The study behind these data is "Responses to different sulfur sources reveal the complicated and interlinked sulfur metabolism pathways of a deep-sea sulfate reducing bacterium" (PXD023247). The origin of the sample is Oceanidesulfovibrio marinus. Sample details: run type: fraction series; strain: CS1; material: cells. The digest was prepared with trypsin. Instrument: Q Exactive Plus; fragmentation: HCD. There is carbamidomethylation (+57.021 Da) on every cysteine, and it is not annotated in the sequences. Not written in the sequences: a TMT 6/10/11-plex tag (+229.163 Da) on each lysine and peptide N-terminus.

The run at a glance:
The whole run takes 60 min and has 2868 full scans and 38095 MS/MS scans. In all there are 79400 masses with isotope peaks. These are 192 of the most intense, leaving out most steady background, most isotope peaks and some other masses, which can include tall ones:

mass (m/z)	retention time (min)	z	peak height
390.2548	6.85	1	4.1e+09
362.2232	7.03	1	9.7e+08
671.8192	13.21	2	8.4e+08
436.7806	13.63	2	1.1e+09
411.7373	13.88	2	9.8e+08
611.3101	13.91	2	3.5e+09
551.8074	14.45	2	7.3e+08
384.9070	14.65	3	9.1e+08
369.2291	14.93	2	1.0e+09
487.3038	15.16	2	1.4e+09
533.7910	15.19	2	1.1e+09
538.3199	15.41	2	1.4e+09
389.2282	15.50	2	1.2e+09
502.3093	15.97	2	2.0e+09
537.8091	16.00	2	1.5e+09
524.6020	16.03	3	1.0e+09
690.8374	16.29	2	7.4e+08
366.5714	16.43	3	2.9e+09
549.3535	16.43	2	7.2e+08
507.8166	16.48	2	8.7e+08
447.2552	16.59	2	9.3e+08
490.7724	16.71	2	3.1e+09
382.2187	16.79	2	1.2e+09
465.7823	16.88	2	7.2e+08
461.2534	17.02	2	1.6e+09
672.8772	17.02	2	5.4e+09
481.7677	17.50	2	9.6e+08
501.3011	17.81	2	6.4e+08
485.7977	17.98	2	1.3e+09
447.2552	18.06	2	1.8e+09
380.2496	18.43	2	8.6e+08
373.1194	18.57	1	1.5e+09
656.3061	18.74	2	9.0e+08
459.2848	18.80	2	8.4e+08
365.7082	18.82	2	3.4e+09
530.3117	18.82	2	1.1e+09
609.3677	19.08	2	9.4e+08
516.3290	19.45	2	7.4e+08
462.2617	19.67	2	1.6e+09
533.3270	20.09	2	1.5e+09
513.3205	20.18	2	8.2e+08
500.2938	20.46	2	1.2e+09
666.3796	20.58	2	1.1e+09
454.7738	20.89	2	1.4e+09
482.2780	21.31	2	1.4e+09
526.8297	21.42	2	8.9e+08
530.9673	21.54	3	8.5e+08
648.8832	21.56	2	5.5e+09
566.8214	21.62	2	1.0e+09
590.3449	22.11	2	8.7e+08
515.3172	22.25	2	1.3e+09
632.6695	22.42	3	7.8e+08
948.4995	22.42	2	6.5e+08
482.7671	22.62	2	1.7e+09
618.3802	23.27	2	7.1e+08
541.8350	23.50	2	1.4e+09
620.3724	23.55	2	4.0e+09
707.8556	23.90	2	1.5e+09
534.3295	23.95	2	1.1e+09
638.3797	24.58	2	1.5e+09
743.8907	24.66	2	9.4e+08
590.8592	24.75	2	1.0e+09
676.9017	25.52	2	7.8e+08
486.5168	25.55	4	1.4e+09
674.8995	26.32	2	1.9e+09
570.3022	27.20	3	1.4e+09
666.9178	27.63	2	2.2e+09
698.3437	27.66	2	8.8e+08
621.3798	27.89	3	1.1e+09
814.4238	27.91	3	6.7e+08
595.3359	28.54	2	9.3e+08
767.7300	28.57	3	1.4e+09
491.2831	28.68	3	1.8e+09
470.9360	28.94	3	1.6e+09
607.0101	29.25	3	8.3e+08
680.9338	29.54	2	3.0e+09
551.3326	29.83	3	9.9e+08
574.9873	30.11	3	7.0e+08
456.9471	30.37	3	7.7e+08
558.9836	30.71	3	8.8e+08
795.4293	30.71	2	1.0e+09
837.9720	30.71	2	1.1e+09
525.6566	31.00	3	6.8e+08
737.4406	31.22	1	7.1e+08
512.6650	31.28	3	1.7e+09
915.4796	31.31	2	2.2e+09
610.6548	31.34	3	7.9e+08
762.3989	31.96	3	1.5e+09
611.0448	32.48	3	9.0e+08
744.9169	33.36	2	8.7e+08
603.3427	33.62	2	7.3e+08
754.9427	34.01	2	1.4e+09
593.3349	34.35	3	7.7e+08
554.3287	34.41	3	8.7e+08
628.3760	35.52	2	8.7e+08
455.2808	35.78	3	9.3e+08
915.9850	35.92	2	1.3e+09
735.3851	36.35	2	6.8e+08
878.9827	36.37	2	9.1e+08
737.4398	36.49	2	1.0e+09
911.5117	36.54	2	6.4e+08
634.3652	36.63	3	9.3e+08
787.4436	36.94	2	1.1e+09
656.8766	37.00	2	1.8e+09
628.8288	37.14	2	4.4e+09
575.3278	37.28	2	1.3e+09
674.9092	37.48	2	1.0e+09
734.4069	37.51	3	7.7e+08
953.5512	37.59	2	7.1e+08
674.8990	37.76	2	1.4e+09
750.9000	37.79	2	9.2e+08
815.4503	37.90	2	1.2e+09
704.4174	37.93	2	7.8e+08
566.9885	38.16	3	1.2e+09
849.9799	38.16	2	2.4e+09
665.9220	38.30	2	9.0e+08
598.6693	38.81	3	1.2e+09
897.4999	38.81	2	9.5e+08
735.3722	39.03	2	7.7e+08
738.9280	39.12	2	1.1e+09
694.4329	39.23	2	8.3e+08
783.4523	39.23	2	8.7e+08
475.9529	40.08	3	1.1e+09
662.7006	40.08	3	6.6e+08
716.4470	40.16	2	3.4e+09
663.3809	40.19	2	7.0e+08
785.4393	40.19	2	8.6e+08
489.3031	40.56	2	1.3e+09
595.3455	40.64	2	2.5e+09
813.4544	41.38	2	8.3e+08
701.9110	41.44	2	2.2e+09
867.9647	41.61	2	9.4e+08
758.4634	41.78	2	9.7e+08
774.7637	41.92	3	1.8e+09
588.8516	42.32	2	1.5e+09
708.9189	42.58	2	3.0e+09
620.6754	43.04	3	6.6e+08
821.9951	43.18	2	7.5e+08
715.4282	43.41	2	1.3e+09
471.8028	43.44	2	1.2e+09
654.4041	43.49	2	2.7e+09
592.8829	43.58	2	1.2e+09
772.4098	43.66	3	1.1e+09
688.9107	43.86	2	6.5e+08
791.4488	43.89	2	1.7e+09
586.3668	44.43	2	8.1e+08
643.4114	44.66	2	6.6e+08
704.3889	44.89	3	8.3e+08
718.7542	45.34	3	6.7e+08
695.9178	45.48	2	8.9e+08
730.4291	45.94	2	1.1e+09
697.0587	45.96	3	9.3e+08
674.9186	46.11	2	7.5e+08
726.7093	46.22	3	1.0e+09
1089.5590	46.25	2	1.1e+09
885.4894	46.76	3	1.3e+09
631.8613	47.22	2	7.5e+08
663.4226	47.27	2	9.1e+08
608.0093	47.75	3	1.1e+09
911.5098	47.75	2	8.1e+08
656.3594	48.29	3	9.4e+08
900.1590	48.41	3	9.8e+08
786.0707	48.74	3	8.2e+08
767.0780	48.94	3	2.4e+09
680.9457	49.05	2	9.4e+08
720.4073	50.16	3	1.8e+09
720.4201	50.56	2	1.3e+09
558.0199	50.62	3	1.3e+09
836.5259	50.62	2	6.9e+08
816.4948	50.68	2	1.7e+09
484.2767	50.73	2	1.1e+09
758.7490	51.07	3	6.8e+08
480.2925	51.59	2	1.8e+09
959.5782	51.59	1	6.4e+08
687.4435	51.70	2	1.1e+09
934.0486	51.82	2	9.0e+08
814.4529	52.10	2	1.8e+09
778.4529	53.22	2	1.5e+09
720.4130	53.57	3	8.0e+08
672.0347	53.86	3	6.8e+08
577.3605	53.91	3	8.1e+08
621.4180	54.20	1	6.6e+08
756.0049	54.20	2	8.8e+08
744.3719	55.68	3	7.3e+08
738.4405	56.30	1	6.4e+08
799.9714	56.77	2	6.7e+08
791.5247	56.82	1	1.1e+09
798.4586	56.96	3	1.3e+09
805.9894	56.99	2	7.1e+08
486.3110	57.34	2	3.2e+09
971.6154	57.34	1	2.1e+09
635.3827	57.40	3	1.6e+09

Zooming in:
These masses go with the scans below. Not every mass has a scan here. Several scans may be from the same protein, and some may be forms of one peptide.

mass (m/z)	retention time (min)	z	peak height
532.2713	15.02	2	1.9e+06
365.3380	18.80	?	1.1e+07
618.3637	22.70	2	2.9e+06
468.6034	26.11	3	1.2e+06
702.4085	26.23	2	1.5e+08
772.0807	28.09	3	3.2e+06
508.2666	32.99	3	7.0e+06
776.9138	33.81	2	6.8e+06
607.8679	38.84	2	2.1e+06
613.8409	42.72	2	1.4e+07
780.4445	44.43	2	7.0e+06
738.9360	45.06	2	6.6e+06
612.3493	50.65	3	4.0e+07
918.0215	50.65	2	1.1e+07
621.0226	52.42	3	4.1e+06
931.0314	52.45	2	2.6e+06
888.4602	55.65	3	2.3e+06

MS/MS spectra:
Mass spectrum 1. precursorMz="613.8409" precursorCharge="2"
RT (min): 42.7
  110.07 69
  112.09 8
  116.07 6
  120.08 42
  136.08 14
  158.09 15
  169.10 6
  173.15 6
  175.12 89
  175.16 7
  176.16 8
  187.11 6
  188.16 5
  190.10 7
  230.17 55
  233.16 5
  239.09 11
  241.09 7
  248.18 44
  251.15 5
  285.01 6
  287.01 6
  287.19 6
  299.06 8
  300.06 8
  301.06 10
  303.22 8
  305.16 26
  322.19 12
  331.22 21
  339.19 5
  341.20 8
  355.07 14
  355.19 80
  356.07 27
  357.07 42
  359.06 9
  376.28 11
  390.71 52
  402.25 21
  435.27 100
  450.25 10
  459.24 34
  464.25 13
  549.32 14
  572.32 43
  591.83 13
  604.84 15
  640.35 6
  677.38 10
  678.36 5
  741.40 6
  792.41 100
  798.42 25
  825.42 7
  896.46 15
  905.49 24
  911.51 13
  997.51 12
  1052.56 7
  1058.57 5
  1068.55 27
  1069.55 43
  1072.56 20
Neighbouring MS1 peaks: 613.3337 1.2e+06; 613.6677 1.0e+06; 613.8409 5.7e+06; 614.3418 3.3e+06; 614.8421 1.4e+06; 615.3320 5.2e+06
Identified fragments: 175.12 = y1 | 322.19 = y2 | 435.27 = y3 | 678.36 = y5 | 825.42 = y6 | 896.46 = y7 | 331.22 = b1 | 402.25 = b2 | 549.32 = b3 | 677.38 = b4 | 792.41 = b5 | 905.49 = b6 | 1052.56 = b7 | 158.09 = y1-NH3 | 305.16 = y2-NH3 | 303.22 = a1 | 604.84 = prec-H2O++ | 112.09 = immonium R-NH3 | 120.08 = immonium F | 230.17 = intact tag
Interpretation: TAFQDIFR
Reliability: very strong

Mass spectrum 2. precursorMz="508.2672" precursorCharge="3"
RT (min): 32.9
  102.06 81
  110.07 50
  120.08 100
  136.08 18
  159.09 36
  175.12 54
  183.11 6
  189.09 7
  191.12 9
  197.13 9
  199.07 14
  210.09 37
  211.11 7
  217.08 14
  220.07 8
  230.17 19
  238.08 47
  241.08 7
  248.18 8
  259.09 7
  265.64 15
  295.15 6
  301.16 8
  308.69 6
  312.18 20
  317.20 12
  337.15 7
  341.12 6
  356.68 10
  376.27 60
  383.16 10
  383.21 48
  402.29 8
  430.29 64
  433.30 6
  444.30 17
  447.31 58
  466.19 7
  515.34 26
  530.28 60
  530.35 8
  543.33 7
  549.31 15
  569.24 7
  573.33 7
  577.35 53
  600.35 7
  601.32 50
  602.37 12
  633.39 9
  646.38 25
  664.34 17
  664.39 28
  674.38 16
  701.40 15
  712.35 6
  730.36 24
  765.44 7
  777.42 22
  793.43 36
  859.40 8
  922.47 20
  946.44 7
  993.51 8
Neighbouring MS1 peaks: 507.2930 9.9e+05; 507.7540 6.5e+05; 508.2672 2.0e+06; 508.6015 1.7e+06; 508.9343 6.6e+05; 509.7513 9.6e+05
Identified fragments: 175.12 = y1 | 312.18 = y2 | 383.21 = y3 | 530.28 = y4 | 265.64 = y4++ | 601.32 = y5 | 301.16 = y5++ | 730.36 = y6 | 859.40 = y7 | 946.44 = y8 | 317.20 = b1 | 430.29 = b2 | 577.35 = b3 | 664.39 = b4 | 793.43 = b5 | 922.47 = b6 | 993.51 = b7 | 295.15 = y2-NH3 | 712.35 = y6-H2O | 356.68 = y6-H2O++ | 646.38 = b4-H2O | 402.29 = a2 | 765.44 = a5 | 189.09 = internal SE-CO | 199.07 = internal SE-H2O | 217.08 = internal SE | 241.08 = internal EE-H2O | 259.09 = internal EE | 102.06 = immonium E | 110.07 = immonium H | 120.08 = immonium F | 230.17 = intact tag
Interpretation: SIFSEEAFAHR
Reliability: very strong

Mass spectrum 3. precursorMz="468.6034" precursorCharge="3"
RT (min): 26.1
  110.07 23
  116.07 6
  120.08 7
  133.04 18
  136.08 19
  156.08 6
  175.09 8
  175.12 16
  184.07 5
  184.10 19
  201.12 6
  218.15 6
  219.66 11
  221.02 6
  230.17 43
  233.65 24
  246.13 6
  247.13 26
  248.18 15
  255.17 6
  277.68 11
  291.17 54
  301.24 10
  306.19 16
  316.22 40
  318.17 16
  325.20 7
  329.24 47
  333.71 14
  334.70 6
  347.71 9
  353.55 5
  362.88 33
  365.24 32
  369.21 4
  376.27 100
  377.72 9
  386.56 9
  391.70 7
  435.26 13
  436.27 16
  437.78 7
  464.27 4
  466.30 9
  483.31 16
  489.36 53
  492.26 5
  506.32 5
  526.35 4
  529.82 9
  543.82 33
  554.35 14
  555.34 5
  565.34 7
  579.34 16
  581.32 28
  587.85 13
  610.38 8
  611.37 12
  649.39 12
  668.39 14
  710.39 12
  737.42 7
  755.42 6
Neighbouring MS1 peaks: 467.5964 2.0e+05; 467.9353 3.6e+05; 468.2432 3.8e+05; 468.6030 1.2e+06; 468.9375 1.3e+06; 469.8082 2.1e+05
Identified fragments: 376.27 = y1 | 489.36 = y2 | 649.39 = y3 | 325.20 = y3++ | 329.24 = b1 | 483.31 = b3 | 554.35 = b4 | 611.37 = b5 | 668.39 = b6 | 755.42 = b7 | 737.42 = b7-H2O | 301.24 = a1 | 526.35 = a4 | 133.04 = immonium C(cam) | 230.17 = intact tag
Interpretation: VPGAGGSCLK
Reliability: strong

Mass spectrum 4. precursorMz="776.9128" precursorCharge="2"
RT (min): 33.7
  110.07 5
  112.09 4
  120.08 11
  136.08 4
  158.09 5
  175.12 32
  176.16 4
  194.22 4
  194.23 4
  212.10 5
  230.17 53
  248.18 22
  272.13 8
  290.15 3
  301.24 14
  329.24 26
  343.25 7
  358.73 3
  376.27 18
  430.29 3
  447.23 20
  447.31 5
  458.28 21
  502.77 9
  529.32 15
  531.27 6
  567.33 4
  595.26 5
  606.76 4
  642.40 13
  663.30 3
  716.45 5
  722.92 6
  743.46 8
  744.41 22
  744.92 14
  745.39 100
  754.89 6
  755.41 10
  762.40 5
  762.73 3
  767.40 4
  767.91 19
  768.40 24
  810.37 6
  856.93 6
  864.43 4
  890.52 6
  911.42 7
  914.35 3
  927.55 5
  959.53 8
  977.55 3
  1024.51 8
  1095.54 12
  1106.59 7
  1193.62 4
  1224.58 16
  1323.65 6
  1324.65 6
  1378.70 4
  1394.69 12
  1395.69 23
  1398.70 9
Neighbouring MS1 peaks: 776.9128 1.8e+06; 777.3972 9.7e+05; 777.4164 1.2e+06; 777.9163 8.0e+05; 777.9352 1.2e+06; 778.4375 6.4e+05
Identified fragments: 175.12 = y1 | 447.23 = y4 | 663.30 = y6 | 810.37 = y7 | 911.42 = y8 | 1024.51 = y9 | 1095.54 = y10 | 1224.58 = y11 | 329.24 = b1 | 458.28 = b2 | 529.32 = b3 | 642.40 = b4 | 890.52 = b6 | 977.55 = b7 | 1106.59 = b8 | 1193.62 = b9 | 1378.70 = b11 | 158.09 = y1-NH3 | 272.13 = y2-NH3 | 959.53 = b7-H2O | 301.24 = a1 | 430.29 = a2 | 767.91 = prec-H2O++ | 768.40 = prec-NH3++ | 112.09 = immonium R-NH3 | 120.08 = immonium F | 230.17 = intact tag
Interpretation: VEALTFSESANR
Reliability: very strong

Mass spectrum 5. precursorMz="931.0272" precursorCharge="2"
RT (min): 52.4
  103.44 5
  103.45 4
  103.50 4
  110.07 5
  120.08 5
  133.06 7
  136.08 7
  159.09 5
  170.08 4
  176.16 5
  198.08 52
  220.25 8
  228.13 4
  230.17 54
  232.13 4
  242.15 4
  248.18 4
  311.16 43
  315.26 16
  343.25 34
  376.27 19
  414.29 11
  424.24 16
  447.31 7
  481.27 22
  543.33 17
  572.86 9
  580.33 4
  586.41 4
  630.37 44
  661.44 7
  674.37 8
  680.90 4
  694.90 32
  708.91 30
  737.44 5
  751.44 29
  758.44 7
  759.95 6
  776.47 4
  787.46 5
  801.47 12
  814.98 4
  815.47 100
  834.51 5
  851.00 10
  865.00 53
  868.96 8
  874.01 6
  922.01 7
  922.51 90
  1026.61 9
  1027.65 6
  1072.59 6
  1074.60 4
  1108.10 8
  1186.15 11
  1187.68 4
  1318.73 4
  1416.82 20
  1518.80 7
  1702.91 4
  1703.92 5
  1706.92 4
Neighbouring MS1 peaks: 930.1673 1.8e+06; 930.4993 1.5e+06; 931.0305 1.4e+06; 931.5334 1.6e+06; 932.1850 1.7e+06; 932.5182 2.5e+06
Identified fragments: 133.06 = y1 | 232.13 = y2 | 1074.60 = y7 | 1187.68 = y8 | 1318.73 = y9 | 1518.80 = y11 | 343.25 = b1 | 414.29 = b2 | 543.33 = b3 | 674.37 = b4 | 787.46 = b5 | 572.86 = b6++ | 630.37 = b7++ | 694.90 = b8++ | 751.44 = b9++ | 815.47 = b10++ | 865.00 = b11++ | 315.26 = a1 | 922.51 = prec-NH3++ | 228.13 = internal QV | 242.15 = internal LQ | 230.17 = intact tag
Interpretation: IAEMLKDELQVN
Reliability: very strong

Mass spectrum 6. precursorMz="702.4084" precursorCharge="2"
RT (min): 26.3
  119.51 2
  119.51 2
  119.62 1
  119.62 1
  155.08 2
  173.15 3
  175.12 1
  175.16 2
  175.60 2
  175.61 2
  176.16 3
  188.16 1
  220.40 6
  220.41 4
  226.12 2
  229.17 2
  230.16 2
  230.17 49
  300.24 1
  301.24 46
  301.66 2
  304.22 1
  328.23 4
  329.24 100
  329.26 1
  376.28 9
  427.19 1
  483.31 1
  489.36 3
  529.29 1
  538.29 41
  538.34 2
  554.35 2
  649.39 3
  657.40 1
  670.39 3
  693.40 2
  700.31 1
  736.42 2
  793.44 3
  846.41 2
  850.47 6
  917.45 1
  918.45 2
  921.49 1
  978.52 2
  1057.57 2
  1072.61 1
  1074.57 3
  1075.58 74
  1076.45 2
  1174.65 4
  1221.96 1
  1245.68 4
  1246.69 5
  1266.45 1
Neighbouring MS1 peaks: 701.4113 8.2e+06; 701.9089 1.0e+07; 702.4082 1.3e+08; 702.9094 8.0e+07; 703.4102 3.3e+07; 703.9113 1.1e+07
The same neutral mass as scan 3, in a different charge state and at about the same time. The peaks in common include that scan's b1, b3, b4, y1, y2 and y3.
Identified fragments: 376.28 = y1 | 489.36 = y2 | 649.39 = y3 | 736.42 = y4 | 793.44 = y5 | 850.47 = y6 | 921.49 = y7 | 978.52 = y8 | 1075.58 = y9 | 538.29 = y9++ | 329.24 = b1 | 483.31 = b3 | 554.35 = b4 | 1057.57 = y9-H2O | 529.29 = y9-H2O++ | 301.24 = a1 | 693.40 = prec-H2O++ | 155.08 = internal PG | 226.12 = internal PGA | 427.19 = internal PGAGGS | 230.17 = intact tag
Interpretation: VPGAGGSCLK
Reliability: very strong

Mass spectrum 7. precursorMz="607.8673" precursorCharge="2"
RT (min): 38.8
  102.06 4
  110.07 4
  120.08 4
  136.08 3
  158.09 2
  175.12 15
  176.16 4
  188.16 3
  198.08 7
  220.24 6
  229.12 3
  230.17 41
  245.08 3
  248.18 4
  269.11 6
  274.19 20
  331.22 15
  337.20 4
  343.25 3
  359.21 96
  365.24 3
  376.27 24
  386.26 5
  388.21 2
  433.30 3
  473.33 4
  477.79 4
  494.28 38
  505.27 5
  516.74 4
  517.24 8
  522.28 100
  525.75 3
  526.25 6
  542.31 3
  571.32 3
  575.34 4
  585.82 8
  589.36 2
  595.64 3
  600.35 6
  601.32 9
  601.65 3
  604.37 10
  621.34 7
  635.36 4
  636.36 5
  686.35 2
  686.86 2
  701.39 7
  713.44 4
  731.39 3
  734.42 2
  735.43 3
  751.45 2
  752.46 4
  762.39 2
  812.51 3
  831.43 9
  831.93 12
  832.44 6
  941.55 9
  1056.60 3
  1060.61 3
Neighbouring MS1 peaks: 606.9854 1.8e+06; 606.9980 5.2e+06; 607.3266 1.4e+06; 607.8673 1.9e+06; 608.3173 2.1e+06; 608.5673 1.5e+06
Identified fragments: 175.12 = y1 | 274.19 = y2 | 343.25 = b1 | 600.35 = b3 | 713.44 = b4 | 812.51 = b5 | 941.55 = b6 | 158.09 = y1-NH3 | 102.06 = immonium E | 230.17 = intact tag
Interpretation: LEQLVEVR
Reliability: strong

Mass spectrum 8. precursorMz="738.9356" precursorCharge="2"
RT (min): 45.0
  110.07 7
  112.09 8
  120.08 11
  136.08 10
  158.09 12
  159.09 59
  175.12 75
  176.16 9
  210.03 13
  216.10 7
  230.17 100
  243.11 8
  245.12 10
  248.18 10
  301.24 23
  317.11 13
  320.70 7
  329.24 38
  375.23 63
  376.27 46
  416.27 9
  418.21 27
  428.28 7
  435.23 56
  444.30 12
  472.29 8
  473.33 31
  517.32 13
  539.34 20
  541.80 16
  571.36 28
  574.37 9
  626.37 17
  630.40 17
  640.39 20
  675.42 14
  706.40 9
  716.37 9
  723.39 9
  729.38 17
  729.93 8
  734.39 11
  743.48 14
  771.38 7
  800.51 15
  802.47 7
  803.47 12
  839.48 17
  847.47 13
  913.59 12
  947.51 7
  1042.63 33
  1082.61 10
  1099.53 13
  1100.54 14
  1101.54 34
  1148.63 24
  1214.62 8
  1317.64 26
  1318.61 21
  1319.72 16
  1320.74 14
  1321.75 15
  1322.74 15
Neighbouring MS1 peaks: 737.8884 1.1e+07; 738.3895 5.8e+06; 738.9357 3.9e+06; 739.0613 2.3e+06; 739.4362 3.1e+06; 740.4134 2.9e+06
Identified fragments: 175.12 = y1 | 435.23 = y3 | 734.39 = y6 | 847.47 = y7 | 1148.63 = y10 | 329.24 = b1 | 416.27 = b2 | 517.32 = b3 | 630.40 = b4 | 743.48 = b5 | 800.51 = b6 | 913.59 = b7 | 1042.63 = b8 | 158.09 = y1-NH3 | 418.21 = y3-NH3 | 716.37 = y6-H2O | 301.24 = a1 | 729.93 = prec-H2O++ | 112.09 = immonium R-NH3 | 136.08 = immonium Y | 230.17 = intact tag
Interpretation: VSTIIGLEPYR
Reliability: very strong

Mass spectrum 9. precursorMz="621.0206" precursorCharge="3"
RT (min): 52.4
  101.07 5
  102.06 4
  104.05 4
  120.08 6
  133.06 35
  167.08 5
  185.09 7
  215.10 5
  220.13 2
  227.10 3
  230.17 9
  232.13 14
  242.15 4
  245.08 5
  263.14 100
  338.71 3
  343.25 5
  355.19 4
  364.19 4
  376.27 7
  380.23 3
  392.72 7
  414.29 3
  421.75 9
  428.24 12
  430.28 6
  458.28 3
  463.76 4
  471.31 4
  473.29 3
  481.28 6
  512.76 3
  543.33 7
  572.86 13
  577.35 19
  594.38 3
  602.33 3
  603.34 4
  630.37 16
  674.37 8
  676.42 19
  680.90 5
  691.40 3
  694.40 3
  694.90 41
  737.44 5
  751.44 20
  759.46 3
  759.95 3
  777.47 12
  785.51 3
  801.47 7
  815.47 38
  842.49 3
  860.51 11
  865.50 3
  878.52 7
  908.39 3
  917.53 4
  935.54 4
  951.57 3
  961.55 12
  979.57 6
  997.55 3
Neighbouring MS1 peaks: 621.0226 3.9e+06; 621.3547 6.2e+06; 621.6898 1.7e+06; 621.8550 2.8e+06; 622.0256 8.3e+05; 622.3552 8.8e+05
The same neutral mass as scan 5, in a different charge state and at about the same time. The peaks in common include scan 5's b4, b6++, b7++, b8++, b9++, b10++, y1 and y2.
Identified fragments: 133.06 = y1 | 232.13 = y2 | 343.25 = b1 | 414.29 = b2 | 543.33 = b3 | 674.37 = b4 | 572.86 = b6++ | 630.37 = b7++ | 694.90 = b8++ | 751.44 = b9++ | 815.47 = b10++ | 215.10 = y2-NH3 | 602.33 = internal KDE | 101.07 = immonium Q | 102.06 = immonium E | 104.05 = immonium M | 230.17 = intact tag
Interpretation: IAEMLKDELQVN
Reliability: very strong

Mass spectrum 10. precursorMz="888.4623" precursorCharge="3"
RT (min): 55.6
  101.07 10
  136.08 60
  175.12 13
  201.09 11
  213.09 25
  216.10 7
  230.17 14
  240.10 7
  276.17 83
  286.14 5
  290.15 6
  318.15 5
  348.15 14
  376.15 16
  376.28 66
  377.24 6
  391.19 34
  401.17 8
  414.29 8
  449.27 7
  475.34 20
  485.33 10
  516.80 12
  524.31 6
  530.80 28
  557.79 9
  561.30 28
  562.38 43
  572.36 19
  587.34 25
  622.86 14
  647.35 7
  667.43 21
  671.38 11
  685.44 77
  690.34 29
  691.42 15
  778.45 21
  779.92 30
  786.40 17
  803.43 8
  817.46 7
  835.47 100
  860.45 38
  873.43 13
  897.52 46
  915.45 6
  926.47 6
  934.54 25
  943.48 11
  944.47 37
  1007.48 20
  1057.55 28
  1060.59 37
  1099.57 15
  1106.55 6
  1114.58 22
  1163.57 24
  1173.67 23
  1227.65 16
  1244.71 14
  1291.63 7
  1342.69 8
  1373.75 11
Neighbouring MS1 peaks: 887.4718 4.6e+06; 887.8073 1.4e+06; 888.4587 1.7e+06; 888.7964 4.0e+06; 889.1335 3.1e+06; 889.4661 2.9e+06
Identified fragments: 376.28 = y1 | 475.34 = y2 | 562.38 = y3 | 691.42 = y4 | 778.45 = y5 | 835.47 = y6 | 934.54 = y7 | 860.45 = y15++ | 377.24 = b1 | 524.31 = b2 | 671.38 = b3 | 786.40 = b4 | 873.43 = b5 | 944.47 = b6 | 1057.55 = b7 | 1114.58 = b8 | 1227.65 = b9 | 1342.69 = b10 | 817.46 = y6-H2O | 926.47 = b6-H2O | 286.14 = internal GLD | 401.17 = internal GLDD | 101.07 = immonium Q | 230.17 = intact tag
Interpretation: FFFN[Deamidated]SALGLDDGSQVGSESVK
Reliability: very strong

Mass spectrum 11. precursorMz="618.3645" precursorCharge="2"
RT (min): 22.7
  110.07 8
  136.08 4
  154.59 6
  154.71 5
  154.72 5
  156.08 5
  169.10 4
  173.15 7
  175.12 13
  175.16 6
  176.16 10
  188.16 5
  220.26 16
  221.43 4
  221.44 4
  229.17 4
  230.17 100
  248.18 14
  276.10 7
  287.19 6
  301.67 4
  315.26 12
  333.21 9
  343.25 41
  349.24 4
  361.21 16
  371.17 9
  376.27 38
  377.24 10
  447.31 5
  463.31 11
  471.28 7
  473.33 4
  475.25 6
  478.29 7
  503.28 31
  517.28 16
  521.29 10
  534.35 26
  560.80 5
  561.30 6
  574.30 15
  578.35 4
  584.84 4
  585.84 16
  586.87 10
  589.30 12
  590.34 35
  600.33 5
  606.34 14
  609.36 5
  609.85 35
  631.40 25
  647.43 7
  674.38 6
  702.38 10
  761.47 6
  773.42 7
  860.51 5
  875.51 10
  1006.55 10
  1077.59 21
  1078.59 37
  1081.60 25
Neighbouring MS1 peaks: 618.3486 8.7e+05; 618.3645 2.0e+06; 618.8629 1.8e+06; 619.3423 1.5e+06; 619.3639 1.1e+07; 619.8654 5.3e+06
Identified fragments: 376.27 = y1 | 463.31 = y2 | 534.35 = y3 | 647.43 = y4 | 761.47 = y5 | 875.51 = y6 | 361.21 = b1 | 475.25 = b2 | 589.30 = b3 | 702.38 = b4 | 773.42 = b5 | 333.21 = a1 | 561.30 = a3 | 674.38 = a4 | 609.36 = prec-H2O++ | 609.85 = prec-NH3++ | 230.17 = intact tag
Interpretation: MNNIASK
Reliability: very strong

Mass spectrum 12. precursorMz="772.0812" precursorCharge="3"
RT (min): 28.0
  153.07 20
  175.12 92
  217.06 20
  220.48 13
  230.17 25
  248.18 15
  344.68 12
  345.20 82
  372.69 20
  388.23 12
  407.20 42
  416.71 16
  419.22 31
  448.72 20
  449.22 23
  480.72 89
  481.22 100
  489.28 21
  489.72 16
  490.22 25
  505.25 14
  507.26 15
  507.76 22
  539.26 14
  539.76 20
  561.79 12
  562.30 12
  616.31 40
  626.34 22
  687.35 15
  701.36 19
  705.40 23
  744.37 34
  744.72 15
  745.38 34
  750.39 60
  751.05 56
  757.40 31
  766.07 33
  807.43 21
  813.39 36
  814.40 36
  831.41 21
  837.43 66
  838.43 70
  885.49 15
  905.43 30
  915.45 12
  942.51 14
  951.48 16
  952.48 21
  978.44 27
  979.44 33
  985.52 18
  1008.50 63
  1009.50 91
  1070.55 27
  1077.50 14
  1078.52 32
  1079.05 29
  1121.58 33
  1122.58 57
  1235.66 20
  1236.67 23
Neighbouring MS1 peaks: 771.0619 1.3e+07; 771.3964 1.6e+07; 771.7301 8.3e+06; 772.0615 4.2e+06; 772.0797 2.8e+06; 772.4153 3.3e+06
Identified fragments: 175.12 = y1 | 905.43 = y9 | 807.43 = y16++ | 985.52 = y19++ | 345.20 = b1 | 701.36 = b4 | 885.49 = b6 | 942.51 = b7 | 705.40 = b11++ | 1070.55 = b19++ | 1236.67 = b10-NH3 | 766.07 = prec-H2O+++ | 230.17 = intact tag
Interpretation: DVQEALGPTLRPGGSTTTER
Reliability: strong

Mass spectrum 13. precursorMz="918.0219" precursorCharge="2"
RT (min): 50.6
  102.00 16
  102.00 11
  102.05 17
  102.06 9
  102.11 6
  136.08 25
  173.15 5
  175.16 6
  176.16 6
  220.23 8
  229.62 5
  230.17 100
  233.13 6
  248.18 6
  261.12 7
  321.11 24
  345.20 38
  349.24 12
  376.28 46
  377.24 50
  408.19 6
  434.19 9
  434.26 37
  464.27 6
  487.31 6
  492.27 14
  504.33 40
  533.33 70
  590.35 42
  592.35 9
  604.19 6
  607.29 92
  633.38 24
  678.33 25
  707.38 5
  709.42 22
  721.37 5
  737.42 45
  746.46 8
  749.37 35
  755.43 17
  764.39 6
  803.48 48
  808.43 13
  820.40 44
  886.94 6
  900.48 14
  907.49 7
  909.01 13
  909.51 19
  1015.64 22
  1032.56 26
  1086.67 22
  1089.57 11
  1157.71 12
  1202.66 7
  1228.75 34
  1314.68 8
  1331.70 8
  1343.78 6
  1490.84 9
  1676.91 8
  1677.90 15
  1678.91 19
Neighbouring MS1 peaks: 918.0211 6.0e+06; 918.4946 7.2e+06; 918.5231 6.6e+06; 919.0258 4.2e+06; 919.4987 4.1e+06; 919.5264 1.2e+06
Identified fragments: 376.28 = y1 | 504.33 = y2 | 633.38 = y3 | 746.46 = y4 | 803.48 = y5 | 1015.64 = y7 | 1086.67 = y8 | 1157.71 = y9 | 1228.75 = y10 | 1343.78 = y11 | 1490.84 = y12 | 345.20 = b1 | 492.27 = b2 | 607.29 = b3 | 678.33 = b4 | 749.37 = b5 | 820.40 = b6 | 1032.56 = b8 | 1089.57 = b9 | 1202.66 = b10 | 1331.70 = b11 | 487.31 = y2-NH3 | 464.27 = a2 | 721.37 = a5 | 909.01 = prec-H2O++ | 909.51 = prec-NH3++ | 230.17 = intact tag
Interpretation: DFDAAAVLGLEQK
Reliability: very strong

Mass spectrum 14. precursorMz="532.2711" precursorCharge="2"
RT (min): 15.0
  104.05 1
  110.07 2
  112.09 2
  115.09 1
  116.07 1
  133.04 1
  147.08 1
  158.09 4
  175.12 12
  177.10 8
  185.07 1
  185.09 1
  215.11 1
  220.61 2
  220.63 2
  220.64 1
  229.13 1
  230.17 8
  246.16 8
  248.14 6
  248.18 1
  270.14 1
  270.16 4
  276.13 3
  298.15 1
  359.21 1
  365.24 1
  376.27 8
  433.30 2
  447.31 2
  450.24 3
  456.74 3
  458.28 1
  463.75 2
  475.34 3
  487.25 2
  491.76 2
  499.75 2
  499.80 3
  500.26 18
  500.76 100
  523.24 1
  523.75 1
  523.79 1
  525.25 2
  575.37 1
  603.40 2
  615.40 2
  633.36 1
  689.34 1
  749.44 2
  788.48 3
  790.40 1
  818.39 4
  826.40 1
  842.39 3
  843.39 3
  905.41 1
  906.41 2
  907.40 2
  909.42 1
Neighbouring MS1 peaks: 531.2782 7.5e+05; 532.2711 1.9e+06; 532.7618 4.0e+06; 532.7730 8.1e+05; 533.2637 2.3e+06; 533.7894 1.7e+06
Identified fragments: 175.12 = y1 | 246.16 = y2 | 359.21 = b1 | 689.34 = b4 | 818.39 = b5 | 158.09 = y1-NH3 | 229.13 = y2-NH3 | 790.40 = a5 | 112.09 = immonium R-NH3 | 230.17 = intact tag
Interpretation: EGWSEAR
Reliability: moderate

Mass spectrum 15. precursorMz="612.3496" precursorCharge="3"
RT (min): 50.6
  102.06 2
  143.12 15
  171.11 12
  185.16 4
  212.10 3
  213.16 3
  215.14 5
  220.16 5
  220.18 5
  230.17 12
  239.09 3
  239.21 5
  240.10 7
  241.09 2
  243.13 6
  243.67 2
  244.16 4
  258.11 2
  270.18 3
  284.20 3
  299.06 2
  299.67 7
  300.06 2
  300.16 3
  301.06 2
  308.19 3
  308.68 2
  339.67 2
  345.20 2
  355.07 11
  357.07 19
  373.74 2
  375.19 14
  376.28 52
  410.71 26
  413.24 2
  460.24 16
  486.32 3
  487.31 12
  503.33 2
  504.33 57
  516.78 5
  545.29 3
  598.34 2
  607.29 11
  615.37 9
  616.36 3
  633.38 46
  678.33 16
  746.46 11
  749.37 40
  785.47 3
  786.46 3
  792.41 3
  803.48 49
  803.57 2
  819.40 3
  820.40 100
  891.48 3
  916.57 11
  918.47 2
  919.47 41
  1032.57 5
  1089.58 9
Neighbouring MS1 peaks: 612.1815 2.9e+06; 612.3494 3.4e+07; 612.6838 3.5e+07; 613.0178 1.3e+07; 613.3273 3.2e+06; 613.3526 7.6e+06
Same neutral mass as scan 13, at another charge and at about the same time. Recurring here: scan 13's b5, b6, b9, y1, y2, y3, y4 and y5.
Identified fragments: 376.28 = y1 | 504.33 = y2 | 633.38 = y3 | 746.46 = y4 | 373.74 = y4++ | 803.48 = y5 | 916.57 = y6 | 345.20 = b1 | 607.29 = b3 | 678.33 = b4 | 749.37 = b5 | 820.40 = b6 | 919.47 = b7 | 1089.58 = b9 | 486.32 = y2-H2O | 487.31 = y2-NH3 | 244.16 = y2-NH3++ | 615.37 = y3-H2O | 308.19 = y3-H2O++ | 308.68 = y3-NH3++ | 785.47 = y5-H2O | 786.46 = y5-NH3 | 792.41 = a6 | 891.48 = a7 | 143.12 = internal AV-CO | 171.11 = internal AV | 185.16 = internal VL-CO | 213.16 = internal VL | 215.14 = internal LE-CO | 240.10 = internal EQ-H2O | 243.13 = internal LE | 258.11 = internal EQ | 270.18 = internal VLG | 284.20 = internal AVL | 300.16 = internal GLE | 413.24 = internal LGLE | 102.06 = immonium E | 230.17 = intact tag
Interpretation: DFDAAAVLGLEQK
Reliability: very strong

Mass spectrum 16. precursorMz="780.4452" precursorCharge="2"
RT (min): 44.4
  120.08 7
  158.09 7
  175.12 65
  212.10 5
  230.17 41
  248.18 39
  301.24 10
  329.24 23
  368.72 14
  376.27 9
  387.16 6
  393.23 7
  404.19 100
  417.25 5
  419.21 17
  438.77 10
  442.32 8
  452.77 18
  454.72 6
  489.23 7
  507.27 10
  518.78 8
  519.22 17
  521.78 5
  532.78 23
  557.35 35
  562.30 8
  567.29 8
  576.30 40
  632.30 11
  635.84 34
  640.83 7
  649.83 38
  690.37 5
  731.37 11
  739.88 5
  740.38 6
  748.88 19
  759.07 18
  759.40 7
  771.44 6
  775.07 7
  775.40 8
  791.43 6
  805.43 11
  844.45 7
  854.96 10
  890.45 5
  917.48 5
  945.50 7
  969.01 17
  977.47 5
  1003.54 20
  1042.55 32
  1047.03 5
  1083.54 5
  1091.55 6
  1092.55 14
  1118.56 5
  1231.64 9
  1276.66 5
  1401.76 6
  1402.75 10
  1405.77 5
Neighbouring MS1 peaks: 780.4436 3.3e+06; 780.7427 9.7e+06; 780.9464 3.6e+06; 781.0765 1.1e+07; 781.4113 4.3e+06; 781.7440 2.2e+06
Identified fragments: 175.12 = y1 | 890.45 = y9 | 1003.54 = y10 | 1118.56 = y11 | 1231.64 = y12 | 329.24 = b1 | 442.32 = b2 | 557.35 = b3 | 158.09 = y1-NH3 | 301.24 = a1 | 771.44 = prec-H2O++ | 230.17 = intact tag
Interpretation: VLDIGCGLGATVR
Reliability: strong

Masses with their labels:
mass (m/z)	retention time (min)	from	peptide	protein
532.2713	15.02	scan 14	EGWSEAR (uncertain)	histidine kinase (A0ABX6NK24), if the peptide is right
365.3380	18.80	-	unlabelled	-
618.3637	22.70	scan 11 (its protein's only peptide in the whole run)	MNNIASK	(Fe-S)-binding protein (A0A6P1ZIN7) (rests on one peptide)
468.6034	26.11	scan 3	VPGAGGSCLK	hypD
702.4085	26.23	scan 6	VPGAGGSCLK	hypD
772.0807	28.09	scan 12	DVQEALGPTLRPGGSTTTER	Class I SAM-dependent methyltransferase (A0ABX6NHG6)
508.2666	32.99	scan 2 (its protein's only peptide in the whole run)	SIFSEEAFAHR	Helix-turn-helix transcriptional regulator (A0ABX6NKI8) (rests on one peptide)
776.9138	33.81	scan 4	VEALTFSESANR	asparagine synthase (glutamine-hydrolyzing) (A0A6P1ZE05)
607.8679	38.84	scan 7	LEQLVEVR	histidine kinase (A0ABX6NK24)
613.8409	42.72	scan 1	TAFQDIFR	asparagine synthase (glutamine-hydrolyzing) (A0A6P1ZE05)
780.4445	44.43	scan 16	VLDIGCGLGATVR	Class I SAM-dependent methyltransferase (A0ABX6NHG6)
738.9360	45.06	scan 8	VSTIIGLEPYR	hypD
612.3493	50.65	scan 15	DFDAAAVLGLEQK	hypD
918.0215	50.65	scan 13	DFDAAAVLGLEQK	hypD
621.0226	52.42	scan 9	IAEMLKDELQVN	rpoN
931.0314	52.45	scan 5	IAEMLKDELQVN	rpoN
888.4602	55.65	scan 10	FFFN[Deamidated]SALGLDDGSQVGSESVK	rpoN

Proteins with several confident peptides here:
- Scans 1 and 4: 2 peptides of asparagine synthase (glutamine-hydrolyzing) (DQK91_17550, A0A6P1ZE05). These scans cover residues 271-282 and 470-477 of its 593 residues.
- Scans 3, 6, 8, 13 and 15: 3 peptides of Hydrogenase formation protein HypD (hypD, A0ABX6NJH6). These scans cover residues 95-104, 196-206 and 294-306 of its 363 residues.
- Scans 5, 9 and 10: 2 peptides of RNA polymerase factor sigma-54 (rpoN, A0A6P1ZBH7). These scans cover residues 394-414 and 435-446 of its 471 residues.
- Scans 12 and 16: 2 peptides of Class I SAM-dependent methyltransferase (E8L03_11895, A0ABX6NHG6). These scans cover residues 15-34 and 47-59 of its 245 residues.